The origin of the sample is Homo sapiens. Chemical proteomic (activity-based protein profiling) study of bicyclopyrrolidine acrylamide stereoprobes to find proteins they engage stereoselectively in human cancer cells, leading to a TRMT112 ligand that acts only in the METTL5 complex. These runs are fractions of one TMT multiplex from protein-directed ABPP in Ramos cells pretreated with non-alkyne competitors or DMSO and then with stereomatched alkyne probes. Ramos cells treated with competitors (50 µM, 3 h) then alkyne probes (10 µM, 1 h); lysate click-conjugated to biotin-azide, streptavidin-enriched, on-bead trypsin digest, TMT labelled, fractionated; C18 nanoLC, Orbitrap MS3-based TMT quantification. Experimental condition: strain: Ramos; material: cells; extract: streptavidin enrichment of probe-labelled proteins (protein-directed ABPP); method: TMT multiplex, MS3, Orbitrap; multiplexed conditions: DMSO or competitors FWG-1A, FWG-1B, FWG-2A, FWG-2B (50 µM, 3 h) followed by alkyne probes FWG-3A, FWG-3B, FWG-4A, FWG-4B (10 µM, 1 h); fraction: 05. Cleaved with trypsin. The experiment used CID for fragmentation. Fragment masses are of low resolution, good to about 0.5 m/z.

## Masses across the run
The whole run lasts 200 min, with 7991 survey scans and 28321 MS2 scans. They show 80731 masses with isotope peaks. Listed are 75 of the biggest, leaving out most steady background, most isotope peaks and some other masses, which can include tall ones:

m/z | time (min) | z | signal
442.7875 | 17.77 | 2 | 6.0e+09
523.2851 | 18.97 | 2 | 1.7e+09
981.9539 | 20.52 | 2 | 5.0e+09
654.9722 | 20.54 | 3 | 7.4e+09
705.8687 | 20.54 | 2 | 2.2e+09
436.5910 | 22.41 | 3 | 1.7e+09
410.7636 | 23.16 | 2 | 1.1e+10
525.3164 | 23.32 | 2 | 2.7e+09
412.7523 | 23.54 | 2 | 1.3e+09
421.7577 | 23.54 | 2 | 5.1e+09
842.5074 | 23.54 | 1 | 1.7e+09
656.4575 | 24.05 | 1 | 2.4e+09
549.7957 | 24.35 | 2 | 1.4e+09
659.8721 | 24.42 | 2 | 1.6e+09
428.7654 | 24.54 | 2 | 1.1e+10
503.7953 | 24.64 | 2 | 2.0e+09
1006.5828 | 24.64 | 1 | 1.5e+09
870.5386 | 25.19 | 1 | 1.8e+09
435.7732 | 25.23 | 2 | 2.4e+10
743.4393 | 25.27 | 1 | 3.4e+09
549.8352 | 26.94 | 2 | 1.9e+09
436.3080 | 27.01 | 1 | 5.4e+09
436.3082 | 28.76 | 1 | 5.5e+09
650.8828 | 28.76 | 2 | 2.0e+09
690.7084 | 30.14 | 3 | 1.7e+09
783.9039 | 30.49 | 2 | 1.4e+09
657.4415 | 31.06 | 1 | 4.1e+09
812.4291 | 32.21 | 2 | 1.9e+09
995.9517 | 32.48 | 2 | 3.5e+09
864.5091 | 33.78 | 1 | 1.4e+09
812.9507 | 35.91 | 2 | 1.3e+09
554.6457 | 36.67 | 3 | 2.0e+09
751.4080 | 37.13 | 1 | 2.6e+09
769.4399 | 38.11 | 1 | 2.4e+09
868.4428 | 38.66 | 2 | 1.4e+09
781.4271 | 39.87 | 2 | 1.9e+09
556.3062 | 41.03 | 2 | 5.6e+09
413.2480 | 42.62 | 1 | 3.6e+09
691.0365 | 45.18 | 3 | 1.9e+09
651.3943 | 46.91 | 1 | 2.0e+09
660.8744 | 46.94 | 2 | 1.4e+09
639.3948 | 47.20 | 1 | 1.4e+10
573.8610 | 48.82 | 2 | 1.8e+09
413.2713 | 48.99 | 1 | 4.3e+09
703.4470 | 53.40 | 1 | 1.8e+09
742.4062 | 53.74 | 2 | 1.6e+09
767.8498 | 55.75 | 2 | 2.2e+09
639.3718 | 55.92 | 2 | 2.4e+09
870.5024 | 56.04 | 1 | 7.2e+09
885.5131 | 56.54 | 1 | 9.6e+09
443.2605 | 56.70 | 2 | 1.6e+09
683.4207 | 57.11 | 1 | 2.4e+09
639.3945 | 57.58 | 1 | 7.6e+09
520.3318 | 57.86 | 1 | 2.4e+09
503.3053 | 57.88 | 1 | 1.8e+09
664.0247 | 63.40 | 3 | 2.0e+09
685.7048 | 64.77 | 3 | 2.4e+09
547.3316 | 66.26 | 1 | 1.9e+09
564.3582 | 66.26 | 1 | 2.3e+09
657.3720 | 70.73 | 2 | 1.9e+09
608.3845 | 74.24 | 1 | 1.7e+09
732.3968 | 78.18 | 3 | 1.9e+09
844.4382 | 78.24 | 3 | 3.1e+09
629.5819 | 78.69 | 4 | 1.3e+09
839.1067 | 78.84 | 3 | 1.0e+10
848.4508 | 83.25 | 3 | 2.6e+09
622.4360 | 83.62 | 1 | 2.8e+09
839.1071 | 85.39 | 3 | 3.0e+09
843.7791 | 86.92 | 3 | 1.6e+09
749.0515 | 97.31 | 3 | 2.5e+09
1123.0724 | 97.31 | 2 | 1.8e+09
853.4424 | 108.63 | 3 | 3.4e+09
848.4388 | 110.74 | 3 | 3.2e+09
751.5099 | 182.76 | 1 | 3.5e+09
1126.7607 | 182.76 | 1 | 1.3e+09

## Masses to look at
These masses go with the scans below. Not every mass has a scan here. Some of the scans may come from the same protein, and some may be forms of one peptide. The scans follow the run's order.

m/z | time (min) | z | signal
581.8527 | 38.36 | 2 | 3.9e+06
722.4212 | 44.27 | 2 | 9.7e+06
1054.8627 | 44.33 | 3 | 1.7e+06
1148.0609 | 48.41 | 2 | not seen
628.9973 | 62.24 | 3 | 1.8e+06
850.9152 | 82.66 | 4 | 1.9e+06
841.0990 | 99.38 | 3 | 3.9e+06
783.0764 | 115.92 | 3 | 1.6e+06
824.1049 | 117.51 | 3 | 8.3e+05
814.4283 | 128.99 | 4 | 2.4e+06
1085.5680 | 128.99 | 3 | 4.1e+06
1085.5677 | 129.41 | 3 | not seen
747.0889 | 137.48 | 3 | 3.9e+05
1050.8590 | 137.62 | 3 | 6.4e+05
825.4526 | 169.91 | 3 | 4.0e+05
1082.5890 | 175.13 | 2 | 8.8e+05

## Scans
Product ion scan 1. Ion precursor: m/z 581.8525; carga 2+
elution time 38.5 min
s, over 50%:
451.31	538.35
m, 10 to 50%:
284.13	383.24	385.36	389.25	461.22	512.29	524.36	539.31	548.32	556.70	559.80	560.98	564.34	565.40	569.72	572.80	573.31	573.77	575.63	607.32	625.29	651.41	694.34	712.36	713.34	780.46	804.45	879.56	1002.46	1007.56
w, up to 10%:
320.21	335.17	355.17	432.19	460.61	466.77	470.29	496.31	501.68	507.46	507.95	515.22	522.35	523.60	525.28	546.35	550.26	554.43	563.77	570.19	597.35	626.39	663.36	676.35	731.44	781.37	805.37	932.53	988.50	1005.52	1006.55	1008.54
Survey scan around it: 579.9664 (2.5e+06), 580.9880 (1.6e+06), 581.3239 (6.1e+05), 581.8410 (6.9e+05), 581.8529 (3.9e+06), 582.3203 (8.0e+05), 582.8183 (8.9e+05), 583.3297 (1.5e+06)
Candidate sequences:
  SPVVELSK(tmtpro) (98%)
Protein: Beta-adrenergic receptor kinase 1 (GRK2, P25098)
What each peak is: b(3) at 284.13, a(4) at 355.17, b(4) at 383.24, y(1) at 451.31, b(5) at 512.29, y(2) at 538.35, y(2) iso1 at 539.31, p-H2O^2 at 572.80, a(6) at 597.35, b(6)-H2O at 607.32, b(6) at 625.29, b(6) iso1 at 626.39, y(3) at 651.41, b(7)-H2O at 694.34, b(7) at 712.36, b(7) iso1 at 713.34, y(4) at 780.46, y(4) iso1 at 781.37, y(5) at 879.56

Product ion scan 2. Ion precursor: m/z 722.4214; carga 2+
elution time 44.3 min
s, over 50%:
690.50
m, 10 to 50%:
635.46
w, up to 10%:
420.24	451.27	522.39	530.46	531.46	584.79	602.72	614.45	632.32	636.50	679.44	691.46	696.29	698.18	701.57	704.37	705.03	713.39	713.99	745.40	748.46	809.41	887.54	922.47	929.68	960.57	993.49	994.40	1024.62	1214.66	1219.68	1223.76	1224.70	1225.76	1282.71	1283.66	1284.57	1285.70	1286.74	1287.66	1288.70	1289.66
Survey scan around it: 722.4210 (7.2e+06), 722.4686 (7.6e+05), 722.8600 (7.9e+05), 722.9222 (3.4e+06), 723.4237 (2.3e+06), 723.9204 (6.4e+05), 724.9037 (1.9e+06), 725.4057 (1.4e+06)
Candidate sequences:
  (tmtpro)-DM(ox)EIIAK(tmtpro) (99%)
Protein: Ubiquitin carboxyl-terminal hydrolase 22 (USP22, Q9UPT9)
What each peak is: b(1) at 420.24, y(1) at 451.27, y(2) at 522.39, y(3) at 635.46, y(3) iso1 at 636.50, b(3) at 696.29, p-H2O^2 at 713.39, y(4) at 748.46, b(4) at 809.41, b(5) at 922.47, b(6) at 993.49, b(6) iso1 at 994.40

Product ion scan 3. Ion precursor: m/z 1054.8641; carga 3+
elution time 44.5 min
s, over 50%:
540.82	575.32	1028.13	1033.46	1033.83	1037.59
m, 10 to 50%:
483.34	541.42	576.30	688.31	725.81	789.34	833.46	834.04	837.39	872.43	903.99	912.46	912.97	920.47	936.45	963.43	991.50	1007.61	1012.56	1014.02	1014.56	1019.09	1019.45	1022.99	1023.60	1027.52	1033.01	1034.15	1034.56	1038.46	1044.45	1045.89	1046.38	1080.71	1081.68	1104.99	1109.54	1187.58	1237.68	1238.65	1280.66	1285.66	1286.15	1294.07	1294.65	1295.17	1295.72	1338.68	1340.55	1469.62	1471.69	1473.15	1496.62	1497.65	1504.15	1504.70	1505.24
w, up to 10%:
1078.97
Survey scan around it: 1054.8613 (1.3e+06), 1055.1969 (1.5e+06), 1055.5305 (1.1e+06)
Candidate sequences:
  (tmtpro)-IK(tmtpro)DDGPSQSESATETAM(ox)TLPSESR isolated at M+1 (95%)
Protein: Leucine-rich repeat-containing protein 40 (LRRC40, Q9H9A6)
What each peak is: b(3)^2 at 483.34, b(4)^2 at 540.82, y(5) at 575.32, y(5) iso1 at 576.30, y(6) at 688.31, y(7) at 789.34, b(10)^2 or b(2)-NH3 at 833.46, y(8) at 936.45, b(13)^2 at 963.43, y(9) at 1007.61, b(14)^2 at 1027.52, b(4) at 1080.71, b(4) iso1 at 1081.68, b(17)^2 at 1187.58, y(11) or b(18)^2 at 1237.68, b(19)^2 at 1294.65, y(12) at 1338.68, y(14) at 1496.62, y(14) iso1 at 1497.65

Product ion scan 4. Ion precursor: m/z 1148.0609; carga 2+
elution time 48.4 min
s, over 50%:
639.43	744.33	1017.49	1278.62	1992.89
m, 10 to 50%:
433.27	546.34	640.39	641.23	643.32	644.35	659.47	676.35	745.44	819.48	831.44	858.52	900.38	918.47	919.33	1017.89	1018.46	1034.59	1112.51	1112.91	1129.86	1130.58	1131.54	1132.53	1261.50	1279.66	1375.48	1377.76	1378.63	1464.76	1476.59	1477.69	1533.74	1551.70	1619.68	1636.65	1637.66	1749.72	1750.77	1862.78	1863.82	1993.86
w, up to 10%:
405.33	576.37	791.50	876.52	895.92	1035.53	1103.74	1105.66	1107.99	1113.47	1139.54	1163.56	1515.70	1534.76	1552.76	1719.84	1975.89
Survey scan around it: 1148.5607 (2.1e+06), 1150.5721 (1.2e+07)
Candidate sequences:
  (tmtpro)-QLLC(cam)TNEDVSSPASADQR (99%)
Protein: Sideroflexin-4 (SFXN4, Q6P4A7)
What each peak is: a(1) at 405.33, b(1) at 433.27, b(2) at 546.34, y(5) at 576.37, b(3) at 659.47, y(7) at 744.33, y(7) iso1 at 745.44, a(4) at 791.50, b(4) at 819.48, y(8) at 831.44, y(9)-H2O at 900.38, y(9) at 918.47, y(9) iso1 at 919.33, y(10) at 1017.49, b(6) at 1034.59, b(6) iso1 at 1035.53, y(11) at 1132.53, b(7) at 1163.56, y(12) at 1261.50, b(8) at 1278.62, b(8) iso1 at 1279.66, y(13) at 1375.48, b(9) at 1377.76, b(9) iso1 at 1378.63, b(10) at 1464.76, y(14) at 1476.59, y(14) iso1 at 1477.69, b(11)-H2O at 1533.74, b(11) at 1551.70, b(11) iso1 at 1552.76, y(15)-NH3 at 1619.68, y(15) at 1636.65, y(15) iso1 at 1637.66, b(13) at 1719.84, y(16) at 1749.72, y(16) iso1 at 1750.77, y(17) at 1862.78, y(17) iso1 at 1863.82, b(16)-NH3 at 1975.89, b(16) at 1992.89, b(16) iso1 at 1993.86

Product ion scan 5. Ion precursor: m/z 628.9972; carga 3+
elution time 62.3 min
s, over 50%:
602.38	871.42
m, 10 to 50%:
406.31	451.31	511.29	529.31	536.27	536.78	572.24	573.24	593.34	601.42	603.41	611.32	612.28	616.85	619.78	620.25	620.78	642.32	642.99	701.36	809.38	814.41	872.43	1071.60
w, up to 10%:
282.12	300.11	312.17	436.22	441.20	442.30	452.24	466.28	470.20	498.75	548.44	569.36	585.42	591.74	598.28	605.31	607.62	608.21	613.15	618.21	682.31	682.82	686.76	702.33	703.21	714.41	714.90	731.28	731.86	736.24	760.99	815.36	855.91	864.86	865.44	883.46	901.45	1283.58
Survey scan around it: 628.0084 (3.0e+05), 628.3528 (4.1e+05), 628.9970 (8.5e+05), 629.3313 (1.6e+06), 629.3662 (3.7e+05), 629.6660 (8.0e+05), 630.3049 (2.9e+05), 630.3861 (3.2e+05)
Candidate sequences:
  (tmtpro)-TPVPDSLGLEMEHR (99%)
Protein: Protein prenyltransferase alpha subunit repeat-containing protein 1 (PTAR1, Q7Z6K3)
What each peak is: y(2) at 312.17, b(1) at 406.31, y(7)^2 at 436.22, y(3) at 441.20, b(6)^2 at 451.31, b(7)-H2O^2 at 498.75, y(9)^2 or b(8)^2 at 536.27, y(4) at 572.24, y(4) iso1 at 573.24, b(9)^2 at 593.34, b(3) at 602.38, b(3) iso1 at 603.41, y(11)^2 at 642.32, y(12)-H2O^2 at 682.82, y(5) at 701.36, y(5) iso1 at 702.33, y(6) at 814.41, y(6) iso1 at 815.36, b(13)^2 at 855.91, y(7) at 871.42, y(7) iso1 at 872.43, b(6)-H2O at 883.46, b(6) at 901.45, b(8) or y(9) at 1071.60, y(11) at 1283.58

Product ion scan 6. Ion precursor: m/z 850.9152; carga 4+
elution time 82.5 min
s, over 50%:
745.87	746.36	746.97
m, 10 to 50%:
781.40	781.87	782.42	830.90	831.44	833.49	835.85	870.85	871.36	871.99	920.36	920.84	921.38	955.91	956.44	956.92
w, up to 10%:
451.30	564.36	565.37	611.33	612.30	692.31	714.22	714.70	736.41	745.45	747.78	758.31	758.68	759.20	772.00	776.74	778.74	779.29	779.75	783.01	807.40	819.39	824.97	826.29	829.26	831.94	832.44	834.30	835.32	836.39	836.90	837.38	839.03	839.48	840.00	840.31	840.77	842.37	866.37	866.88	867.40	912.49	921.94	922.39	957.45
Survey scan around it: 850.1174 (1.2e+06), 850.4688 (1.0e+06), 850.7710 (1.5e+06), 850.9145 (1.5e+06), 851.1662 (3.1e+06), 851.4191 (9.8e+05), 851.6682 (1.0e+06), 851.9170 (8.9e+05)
Candidate sequences:
  (ac)-VSRPEPEGEAM(ox)DAELAVAPPGC(cam)SHLGSFK(tmtpro) (90%)
Protein: Ubiquitin carboxyl-terminal hydrolase 22 (USP22, Q9UPT9)
What each peak is: y(1) at 451.30, b(5) at 611.33, b(5) iso1 at 612.30, y(11)^2 at 746.36, y(12)^2 at 781.40, b(15)^2 at 835.85, b(16)^2 at 871.36, b(17)^2 at 920.84, b(18)^2 at 956.44

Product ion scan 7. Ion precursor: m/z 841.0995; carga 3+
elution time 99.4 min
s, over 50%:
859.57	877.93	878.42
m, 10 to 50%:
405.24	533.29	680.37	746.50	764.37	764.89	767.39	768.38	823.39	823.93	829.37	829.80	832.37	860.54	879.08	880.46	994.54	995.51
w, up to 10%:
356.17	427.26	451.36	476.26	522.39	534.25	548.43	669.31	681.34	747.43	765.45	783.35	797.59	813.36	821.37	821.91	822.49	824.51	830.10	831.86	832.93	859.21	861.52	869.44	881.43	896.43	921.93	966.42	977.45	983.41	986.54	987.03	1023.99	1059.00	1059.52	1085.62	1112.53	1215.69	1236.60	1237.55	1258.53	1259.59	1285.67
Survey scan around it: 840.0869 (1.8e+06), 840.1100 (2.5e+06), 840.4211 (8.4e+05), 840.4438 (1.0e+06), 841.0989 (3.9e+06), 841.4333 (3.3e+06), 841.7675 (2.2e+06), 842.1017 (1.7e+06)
Candidate sequences:
  (tmtpro)-INVDIPEEANQNLSFGATER (99%)
Protein: Leucine-rich repeat-containing protein 40 (LRRC40, Q9H9A6)
What each peak is: y(3) at 405.24, y(4) at 476.26, y(5) at 533.29, y(5) iso1 at 534.25, y(6) at 680.37, y(6) iso1 at 681.34, b(4) at 746.50, b(4) iso1 at 747.43, b(11)^2 at 764.89, y(7) at 767.39, y(7) iso1 at 768.38, y(14)^2 at 783.35, b(12)^2 at 821.91, y(15)^2 at 832.37, b(5) at 859.57, b(5) iso1 at 860.54, b(13)^2 at 878.42, y(8) at 880.46, y(8) iso1 at 881.43, y(9) at 994.54, b(17)^2 at 1059.52, b(7) at 1085.62, y(11) at 1236.60, b(9) at 1285.67

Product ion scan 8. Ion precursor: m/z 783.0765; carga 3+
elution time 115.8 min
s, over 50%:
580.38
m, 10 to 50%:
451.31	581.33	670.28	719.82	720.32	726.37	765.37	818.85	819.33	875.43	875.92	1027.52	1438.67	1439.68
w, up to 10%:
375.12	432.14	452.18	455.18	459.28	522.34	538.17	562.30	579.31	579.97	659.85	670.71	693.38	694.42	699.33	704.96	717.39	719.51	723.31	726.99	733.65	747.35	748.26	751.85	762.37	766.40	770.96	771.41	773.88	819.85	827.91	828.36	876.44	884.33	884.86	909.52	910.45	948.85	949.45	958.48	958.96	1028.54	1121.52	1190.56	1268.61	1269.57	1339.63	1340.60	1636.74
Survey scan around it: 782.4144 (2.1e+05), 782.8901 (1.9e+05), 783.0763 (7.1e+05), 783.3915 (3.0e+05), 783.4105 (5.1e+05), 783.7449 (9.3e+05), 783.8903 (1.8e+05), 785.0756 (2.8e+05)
Candidate sequences:
  (ac)-M(ox)ELPAVGEHVFAVESIEK(tmtpro) (99%)
Protein: E3 SUMO-protein ligase CBX4 (CBX4, O00257)
What each peak is: b(3) at 432.14, y(1) at 451.31, y(1) iso1 at 452.18, y(2)-H2O at 562.30, y(2) at 580.38, y(2) iso1 at 581.33, b(12)^2 at 670.28, y(3) at 693.38, y(3) iso1 at 694.42, b(6) at 699.33, b(13)^2 at 719.82, y(4)-H2O at 762.37, b(15)-H2O^2 at 818.85, b(15)^2 at 827.91, b(16)-H2O^2 at 875.43, b(16)^2 at 884.33, y(5) at 909.52, y(5) iso1 at 910.45, b(17)^2 at 948.85, y(15)^2 at 958.48, b(10) at 1121.52, b(11) at 1268.61, b(11) iso1 at 1269.57, b(12) at 1339.63, b(12) iso1 at 1340.60, b(13) at 1438.67, b(13) iso1 at 1439.68, b(15)-H2O at 1636.74

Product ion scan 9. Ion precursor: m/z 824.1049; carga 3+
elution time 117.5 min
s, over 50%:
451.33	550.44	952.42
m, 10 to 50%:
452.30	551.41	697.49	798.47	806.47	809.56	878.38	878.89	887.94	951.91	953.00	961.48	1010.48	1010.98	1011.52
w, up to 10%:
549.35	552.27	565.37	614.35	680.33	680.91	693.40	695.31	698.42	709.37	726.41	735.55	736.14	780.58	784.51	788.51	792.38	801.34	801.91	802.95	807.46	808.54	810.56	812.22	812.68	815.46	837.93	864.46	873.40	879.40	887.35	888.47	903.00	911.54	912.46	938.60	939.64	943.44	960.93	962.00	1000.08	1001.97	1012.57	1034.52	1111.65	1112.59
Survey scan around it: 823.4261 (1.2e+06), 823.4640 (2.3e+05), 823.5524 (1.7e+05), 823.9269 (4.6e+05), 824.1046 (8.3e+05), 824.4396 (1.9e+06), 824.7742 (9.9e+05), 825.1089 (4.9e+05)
Candidate sequences:
  EILVGDVGQTVDDPYATFVK(tmtpro) (90%)
Protein: Cofilin-1 (CFL1, P23528)
What each peak is: y(1) at 451.33, y(1) iso1 at 452.30, y(2) at 550.44, y(2) iso1 at 551.41, y(3) at 697.49, b(7) at 726.41, y(11)^2 at 780.58, y(4) at 798.47, b(17)-H2O^2 at 878.38, b(9) at 911.54, b(9) iso1 at 912.46, b(18)-H2O^2 at 951.91, b(19)^2 at 1010.98, b(11) at 1111.65, b(11) iso1 at 1112.59

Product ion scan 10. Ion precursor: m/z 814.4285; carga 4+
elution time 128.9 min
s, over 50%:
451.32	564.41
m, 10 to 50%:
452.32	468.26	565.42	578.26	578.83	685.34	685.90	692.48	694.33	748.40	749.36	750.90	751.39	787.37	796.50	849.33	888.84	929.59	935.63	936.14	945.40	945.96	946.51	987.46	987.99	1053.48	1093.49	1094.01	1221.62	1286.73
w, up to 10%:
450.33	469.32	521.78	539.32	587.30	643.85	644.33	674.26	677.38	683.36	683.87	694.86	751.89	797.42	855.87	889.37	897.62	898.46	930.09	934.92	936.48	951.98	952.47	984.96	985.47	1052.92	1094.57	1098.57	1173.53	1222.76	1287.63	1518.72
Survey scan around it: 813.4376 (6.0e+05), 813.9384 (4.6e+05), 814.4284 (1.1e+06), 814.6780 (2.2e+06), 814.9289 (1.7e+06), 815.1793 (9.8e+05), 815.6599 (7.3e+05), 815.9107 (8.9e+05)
Candidate sequences:
  (tmtpro)-GEGEAPQSLLTMEEIQSVEETQIK(tmtpro) (90%)
Protein: Beta-adrenergic receptor kinase 1 (GRK2, P25098)
What each peak is: y(1) at 451.32, y(1) iso1 at 452.32, y(2) at 564.41, y(2) iso1 at 565.42, b(4) at 677.38, y(9)^2 at 683.36, y(3) at 692.48, b(5) at 748.40, b(5) iso1 at 749.36, b(12)-H2O^2 at 750.90, b(14)^2 at 888.84, y(13)^2 at 934.92, b(15)^2 at 945.96, y(14)^2 at 985.47, b(17)^2 at 1053.48, y(16)^2 at 1098.57, b(9) at 1173.53, b(10) at 1286.73, b(10) iso1 at 1287.63, b(12) at 1518.72

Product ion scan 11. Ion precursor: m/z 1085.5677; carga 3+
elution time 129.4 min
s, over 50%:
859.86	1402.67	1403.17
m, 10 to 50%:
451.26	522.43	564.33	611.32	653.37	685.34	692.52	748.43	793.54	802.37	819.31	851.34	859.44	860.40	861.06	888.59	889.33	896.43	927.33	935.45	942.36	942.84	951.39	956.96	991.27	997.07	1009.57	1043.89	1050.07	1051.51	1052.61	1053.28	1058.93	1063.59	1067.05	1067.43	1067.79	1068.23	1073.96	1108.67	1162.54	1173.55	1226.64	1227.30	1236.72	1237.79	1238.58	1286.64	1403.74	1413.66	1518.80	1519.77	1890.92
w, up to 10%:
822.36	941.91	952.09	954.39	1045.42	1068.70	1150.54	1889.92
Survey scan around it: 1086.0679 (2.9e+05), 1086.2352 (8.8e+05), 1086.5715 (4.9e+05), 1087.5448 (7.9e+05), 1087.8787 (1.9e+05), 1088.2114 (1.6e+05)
The same neutral mass as scan 10, in a different charge state and at about the same time. The peaks in common include scan 10's b(5), b(9), b(10), b(12), b(17)^2, y(1), y(2) and y(3).
Candidate sequences:
  (tmtpro)-GEGEAPQSLLTMEEIQSVEETQIK(tmtpro) (99%)
Protein: Beta-adrenergic receptor kinase 1 (GRK2, P25098)
What each peak is: y(1) at 451.26, y(2) at 564.33, y(3) at 692.52, b(5) at 748.43, y(4) at 793.54, y(12)-H2O^2 at 859.86, b(16)^2 at 1009.57, y(6) at 1051.51, y(6) iso1 at 1052.61, b(17)^2 at 1053.28, y(7) at 1150.54, b(9) at 1173.55, y(8) at 1237.79, b(10) at 1286.64, b(23)^2 at 1403.17, b(12) at 1518.80, b(12) iso1 at 1519.77, b(15) at 1889.92

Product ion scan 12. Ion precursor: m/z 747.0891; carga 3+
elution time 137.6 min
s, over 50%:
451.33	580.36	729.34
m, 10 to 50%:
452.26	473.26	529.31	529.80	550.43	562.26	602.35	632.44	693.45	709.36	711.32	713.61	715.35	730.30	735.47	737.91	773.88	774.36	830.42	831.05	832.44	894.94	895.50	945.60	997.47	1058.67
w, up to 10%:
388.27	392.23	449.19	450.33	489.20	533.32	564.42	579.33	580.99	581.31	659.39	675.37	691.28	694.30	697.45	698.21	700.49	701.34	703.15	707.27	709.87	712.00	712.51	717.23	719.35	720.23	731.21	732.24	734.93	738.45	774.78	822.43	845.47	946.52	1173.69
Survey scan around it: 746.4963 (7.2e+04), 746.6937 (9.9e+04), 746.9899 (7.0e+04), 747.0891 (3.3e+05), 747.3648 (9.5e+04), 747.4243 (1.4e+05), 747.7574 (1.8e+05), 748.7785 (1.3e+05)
Candidate sequences:
  (tmtpro)-EVVSLLLDDEELEK(tmtpro) (99%)
Protein: Chromatin-remodeling ATPase INO80 (INO80, Q9ULG1)
What each peak is: y(1) at 451.33, y(1) iso1 at 452.26, b(7)^2 at 529.80, b(2) at 533.32, y(2)-H2O at 562.26, y(2) at 580.36, b(3) at 632.44, y(3)-H2O at 675.37, y(3) at 693.45, y(3) iso1 at 694.30, b(10)-H2O^2 at 700.49, b(10)^2 at 709.36, b(4) at 719.35, b(11)^2 at 773.88, y(4) at 822.43, b(12)^2 at 830.42, b(5) at 832.44, b(6) at 945.60, b(6) iso1 at 946.52, b(7) at 1058.67, b(8) at 1173.69

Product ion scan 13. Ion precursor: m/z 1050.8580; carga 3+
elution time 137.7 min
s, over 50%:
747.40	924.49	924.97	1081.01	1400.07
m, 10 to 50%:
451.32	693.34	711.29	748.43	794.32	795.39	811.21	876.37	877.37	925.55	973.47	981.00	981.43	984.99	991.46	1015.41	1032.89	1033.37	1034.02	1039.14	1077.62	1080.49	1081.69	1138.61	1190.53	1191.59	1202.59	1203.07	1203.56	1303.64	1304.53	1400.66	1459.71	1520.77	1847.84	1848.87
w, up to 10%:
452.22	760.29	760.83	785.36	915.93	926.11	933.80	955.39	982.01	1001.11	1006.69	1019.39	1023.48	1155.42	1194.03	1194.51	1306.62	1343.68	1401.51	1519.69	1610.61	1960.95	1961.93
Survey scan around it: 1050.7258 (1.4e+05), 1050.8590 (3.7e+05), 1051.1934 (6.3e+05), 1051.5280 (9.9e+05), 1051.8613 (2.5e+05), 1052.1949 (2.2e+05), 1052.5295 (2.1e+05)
Candidate sequences:
  (tmtpro)-M(ox)IQTPDADLDVTNIIQADEPTTLTTN (90%)
Protein: Aminoacyl tRNA synthase complex-interacting multifunctional protein 2 (AIMP2, Q13155)
What each peak is: b(3) at 693.34, y(7) at 747.40, y(7) iso1 at 748.43, b(11)^2 at 760.29, b(4) at 794.32, b(4) iso1 at 795.39, y(8) at 876.37, y(8) iso1 at 877.37, b(14)^2 at 924.49, y(9)-H2O at 973.47, b(15)^2 at 981.43, y(9) at 991.46, b(6) at 1006.69, b(7) at 1077.62, b(17)^2 at 1081.01, y(11) at 1190.53, y(11) iso1 at 1191.59, b(19)^2 at 1203.07, y(12) at 1303.64, y(12) iso1 at 1304.53, b(23)-H2O^2 at 1400.07, b(24)^2 at 1459.71, b(11) at 1519.69, b(14) at 1847.84, b(14) iso1 at 1848.87, b(15) at 1960.95, b(15) iso1 at 1961.93

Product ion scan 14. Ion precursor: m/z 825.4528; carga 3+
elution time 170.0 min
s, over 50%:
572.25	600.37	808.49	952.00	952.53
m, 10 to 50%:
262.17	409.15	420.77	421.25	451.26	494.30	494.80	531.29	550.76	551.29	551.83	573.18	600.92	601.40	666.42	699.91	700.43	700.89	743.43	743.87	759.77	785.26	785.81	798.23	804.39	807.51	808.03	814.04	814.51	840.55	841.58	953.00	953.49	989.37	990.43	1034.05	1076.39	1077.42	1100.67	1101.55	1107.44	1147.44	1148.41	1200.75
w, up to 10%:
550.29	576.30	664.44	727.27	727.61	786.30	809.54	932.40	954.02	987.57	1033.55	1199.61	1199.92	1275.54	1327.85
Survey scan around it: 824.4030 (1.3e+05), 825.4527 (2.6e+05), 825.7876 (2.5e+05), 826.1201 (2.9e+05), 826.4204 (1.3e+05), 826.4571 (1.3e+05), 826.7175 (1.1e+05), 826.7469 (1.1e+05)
Candidate sequences:
  (tmtpro)-LLPVIFLVQASGM(ox)NVYM(ox)SR (99%)
Protein: Sideroflexin-4 (SFXN4, Q6P4A7)
What each peak is: y(2) at 262.17, y(3) at 409.15, b(6)^2 at 494.30, b(2) at 531.29, y(4) at 572.25, y(4) iso1 at 573.18, a(3) at 600.37, b(9)^2 at 664.44, b(10)^2 at 699.91, b(4) at 727.61, b(11)^2 at 743.43, y(6) at 785.26, b(5) at 840.55, b(5) iso1 at 841.58, y(7) at 932.40, b(15)^2 at 952.53, b(6) at 987.57, y(8) at 989.37, b(16)^2 at 1034.05, y(9) at 1076.39, y(9) iso1 at 1077.42, b(7) at 1100.67, y(10) at 1147.44, y(10) iso1 at 1148.41, b(8) at 1199.92, y(11) at 1275.54, b(9) at 1327.85

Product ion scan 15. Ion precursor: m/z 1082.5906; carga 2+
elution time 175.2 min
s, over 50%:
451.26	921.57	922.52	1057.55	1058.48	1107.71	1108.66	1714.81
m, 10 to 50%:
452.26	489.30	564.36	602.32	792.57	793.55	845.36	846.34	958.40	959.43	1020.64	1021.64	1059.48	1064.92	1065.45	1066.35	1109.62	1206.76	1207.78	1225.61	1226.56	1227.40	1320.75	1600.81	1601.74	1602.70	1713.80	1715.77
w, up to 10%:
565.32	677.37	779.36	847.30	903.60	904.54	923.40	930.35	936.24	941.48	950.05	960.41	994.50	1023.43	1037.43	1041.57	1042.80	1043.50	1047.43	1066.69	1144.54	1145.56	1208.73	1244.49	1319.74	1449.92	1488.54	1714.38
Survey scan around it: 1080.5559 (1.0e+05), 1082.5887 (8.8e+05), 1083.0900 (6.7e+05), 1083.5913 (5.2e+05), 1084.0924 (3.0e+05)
Candidate sequences:
  (ac)-M(ox)EAVLNELVSVEDLLK(tmtpro) (99%)
Protein: Mitochondrial fission 1 protein (FIS1, Q9Y3D6)
What each peak is: y(1) at 451.26, y(1) iso1 at 452.26, b(4) at 489.30, y(2) at 564.36, y(2) iso1 at 565.32, b(5) at 602.32, y(3) at 677.37, y(4) at 792.57, y(4) iso1 at 793.55, b(7) at 845.36, y(5)-H2O at 903.60, y(5) at 921.57, b(8)-NH3 at 941.48, b(8) at 958.40, y(6) at 1020.64, y(6) iso1 at 1021.64, b(9) at 1057.55, y(7) at 1107.71, b(10) at 1144.54, y(8) at 1206.76, y(8) iso1 at 1207.78, b(11)-H2O at 1225.61, b(11)-NH3 at 1226.56, b(11)-NH3 iso1 at 1227.40, y(9) at 1319.74, b(14) at 1600.81, b(15) at 1713.80

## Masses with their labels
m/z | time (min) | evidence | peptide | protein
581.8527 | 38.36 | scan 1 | SPVVELSK(tmtpro) | GRK2
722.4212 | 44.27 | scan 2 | (tmtpro)-DM(ox)EIIAK(tmtpro) | USP22
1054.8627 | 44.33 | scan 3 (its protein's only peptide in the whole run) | (tmtpro)-IK(tmtpro)DDGPSQSESATETAM(ox)TLPSESR isolated at M+1 | LRRC40 (rests on one peptide)
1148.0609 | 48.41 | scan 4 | (tmtpro)-QLLC(cam)TNEDVSSPASADQR | SFXN4
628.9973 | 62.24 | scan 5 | (tmtpro)-TPVPDSLGLEMEHR | PTAR1
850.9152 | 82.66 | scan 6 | (ac)-VSRPEPEGEAM(ox)DAELAVAPPGC(cam)SHLGSFK(tmtpro) | USP22
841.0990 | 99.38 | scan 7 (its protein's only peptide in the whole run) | (tmtpro)-INVDIPEEANQNLSFGATER | LRRC40 (rests on one peptide)
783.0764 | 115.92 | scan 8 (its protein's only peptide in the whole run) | (ac)-M(ox)ELPAVGEHVFAVESIEK(tmtpro) | CBX4 (rests on one peptide)
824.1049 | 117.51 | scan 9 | EILVGDVGQTVDDPYATFVK(tmtpro) | CFL1
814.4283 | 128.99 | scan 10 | (tmtpro)-GEGEAPQSLLTMEEIQSVEETQIK(tmtpro) | GRK2
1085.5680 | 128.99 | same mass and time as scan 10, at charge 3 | (tmtpro)-GEGEAPQSLLTMEEIQSVEETQIK(tmtpro) | GRK2
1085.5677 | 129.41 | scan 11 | (tmtpro)-GEGEAPQSLLTMEEIQSVEETQIK(tmtpro) | GRK2
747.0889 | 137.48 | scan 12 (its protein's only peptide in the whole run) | (tmtpro)-EVVSLLLDDEELEK(tmtpro) | INO80 (rests on one peptide)
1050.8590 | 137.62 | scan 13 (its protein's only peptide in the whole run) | (tmtpro)-M(ox)IQTPDADLDVTNIIQADEPTTLTTN | AIMP2 (rests on one peptide)
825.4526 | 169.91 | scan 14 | (tmtpro)-LLPVIFLVQASGM(ox)NVYM(ox)SR | SFXN4
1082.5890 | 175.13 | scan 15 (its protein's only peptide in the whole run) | (ac)-M(ox)EAVLNELVSVEDLLK(tmtpro) | FIS1 (rests on one peptide)

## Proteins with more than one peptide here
- Scans 1, 10 and 11: 2 peptides of Beta-adrenergic receptor kinase 1 (GRK2, P25098). These scans cover residues 592-615 and 670-677 of its 689 residues.
- Scans 2 and 6: 2 peptides of Ubiquitin carboxyl-terminal hydrolase 22 (USP22, Q9UPT9). These scans cover residues 2-30 and 123-129 of its 525 residues.
- Scans 3 and 7: 2 peptides of Leucine-rich repeat-containing protein 40 (LRRC40, Q9H9A6). These scans cover residues 58-77 and 369-392 of its 602 residues.
- Scans 4 and 14: 2 peptides of Sideroflexin-4 (SFXN4, Q6P4A7). These scans cover residues 67-84 and 199-217 of its 337 residues.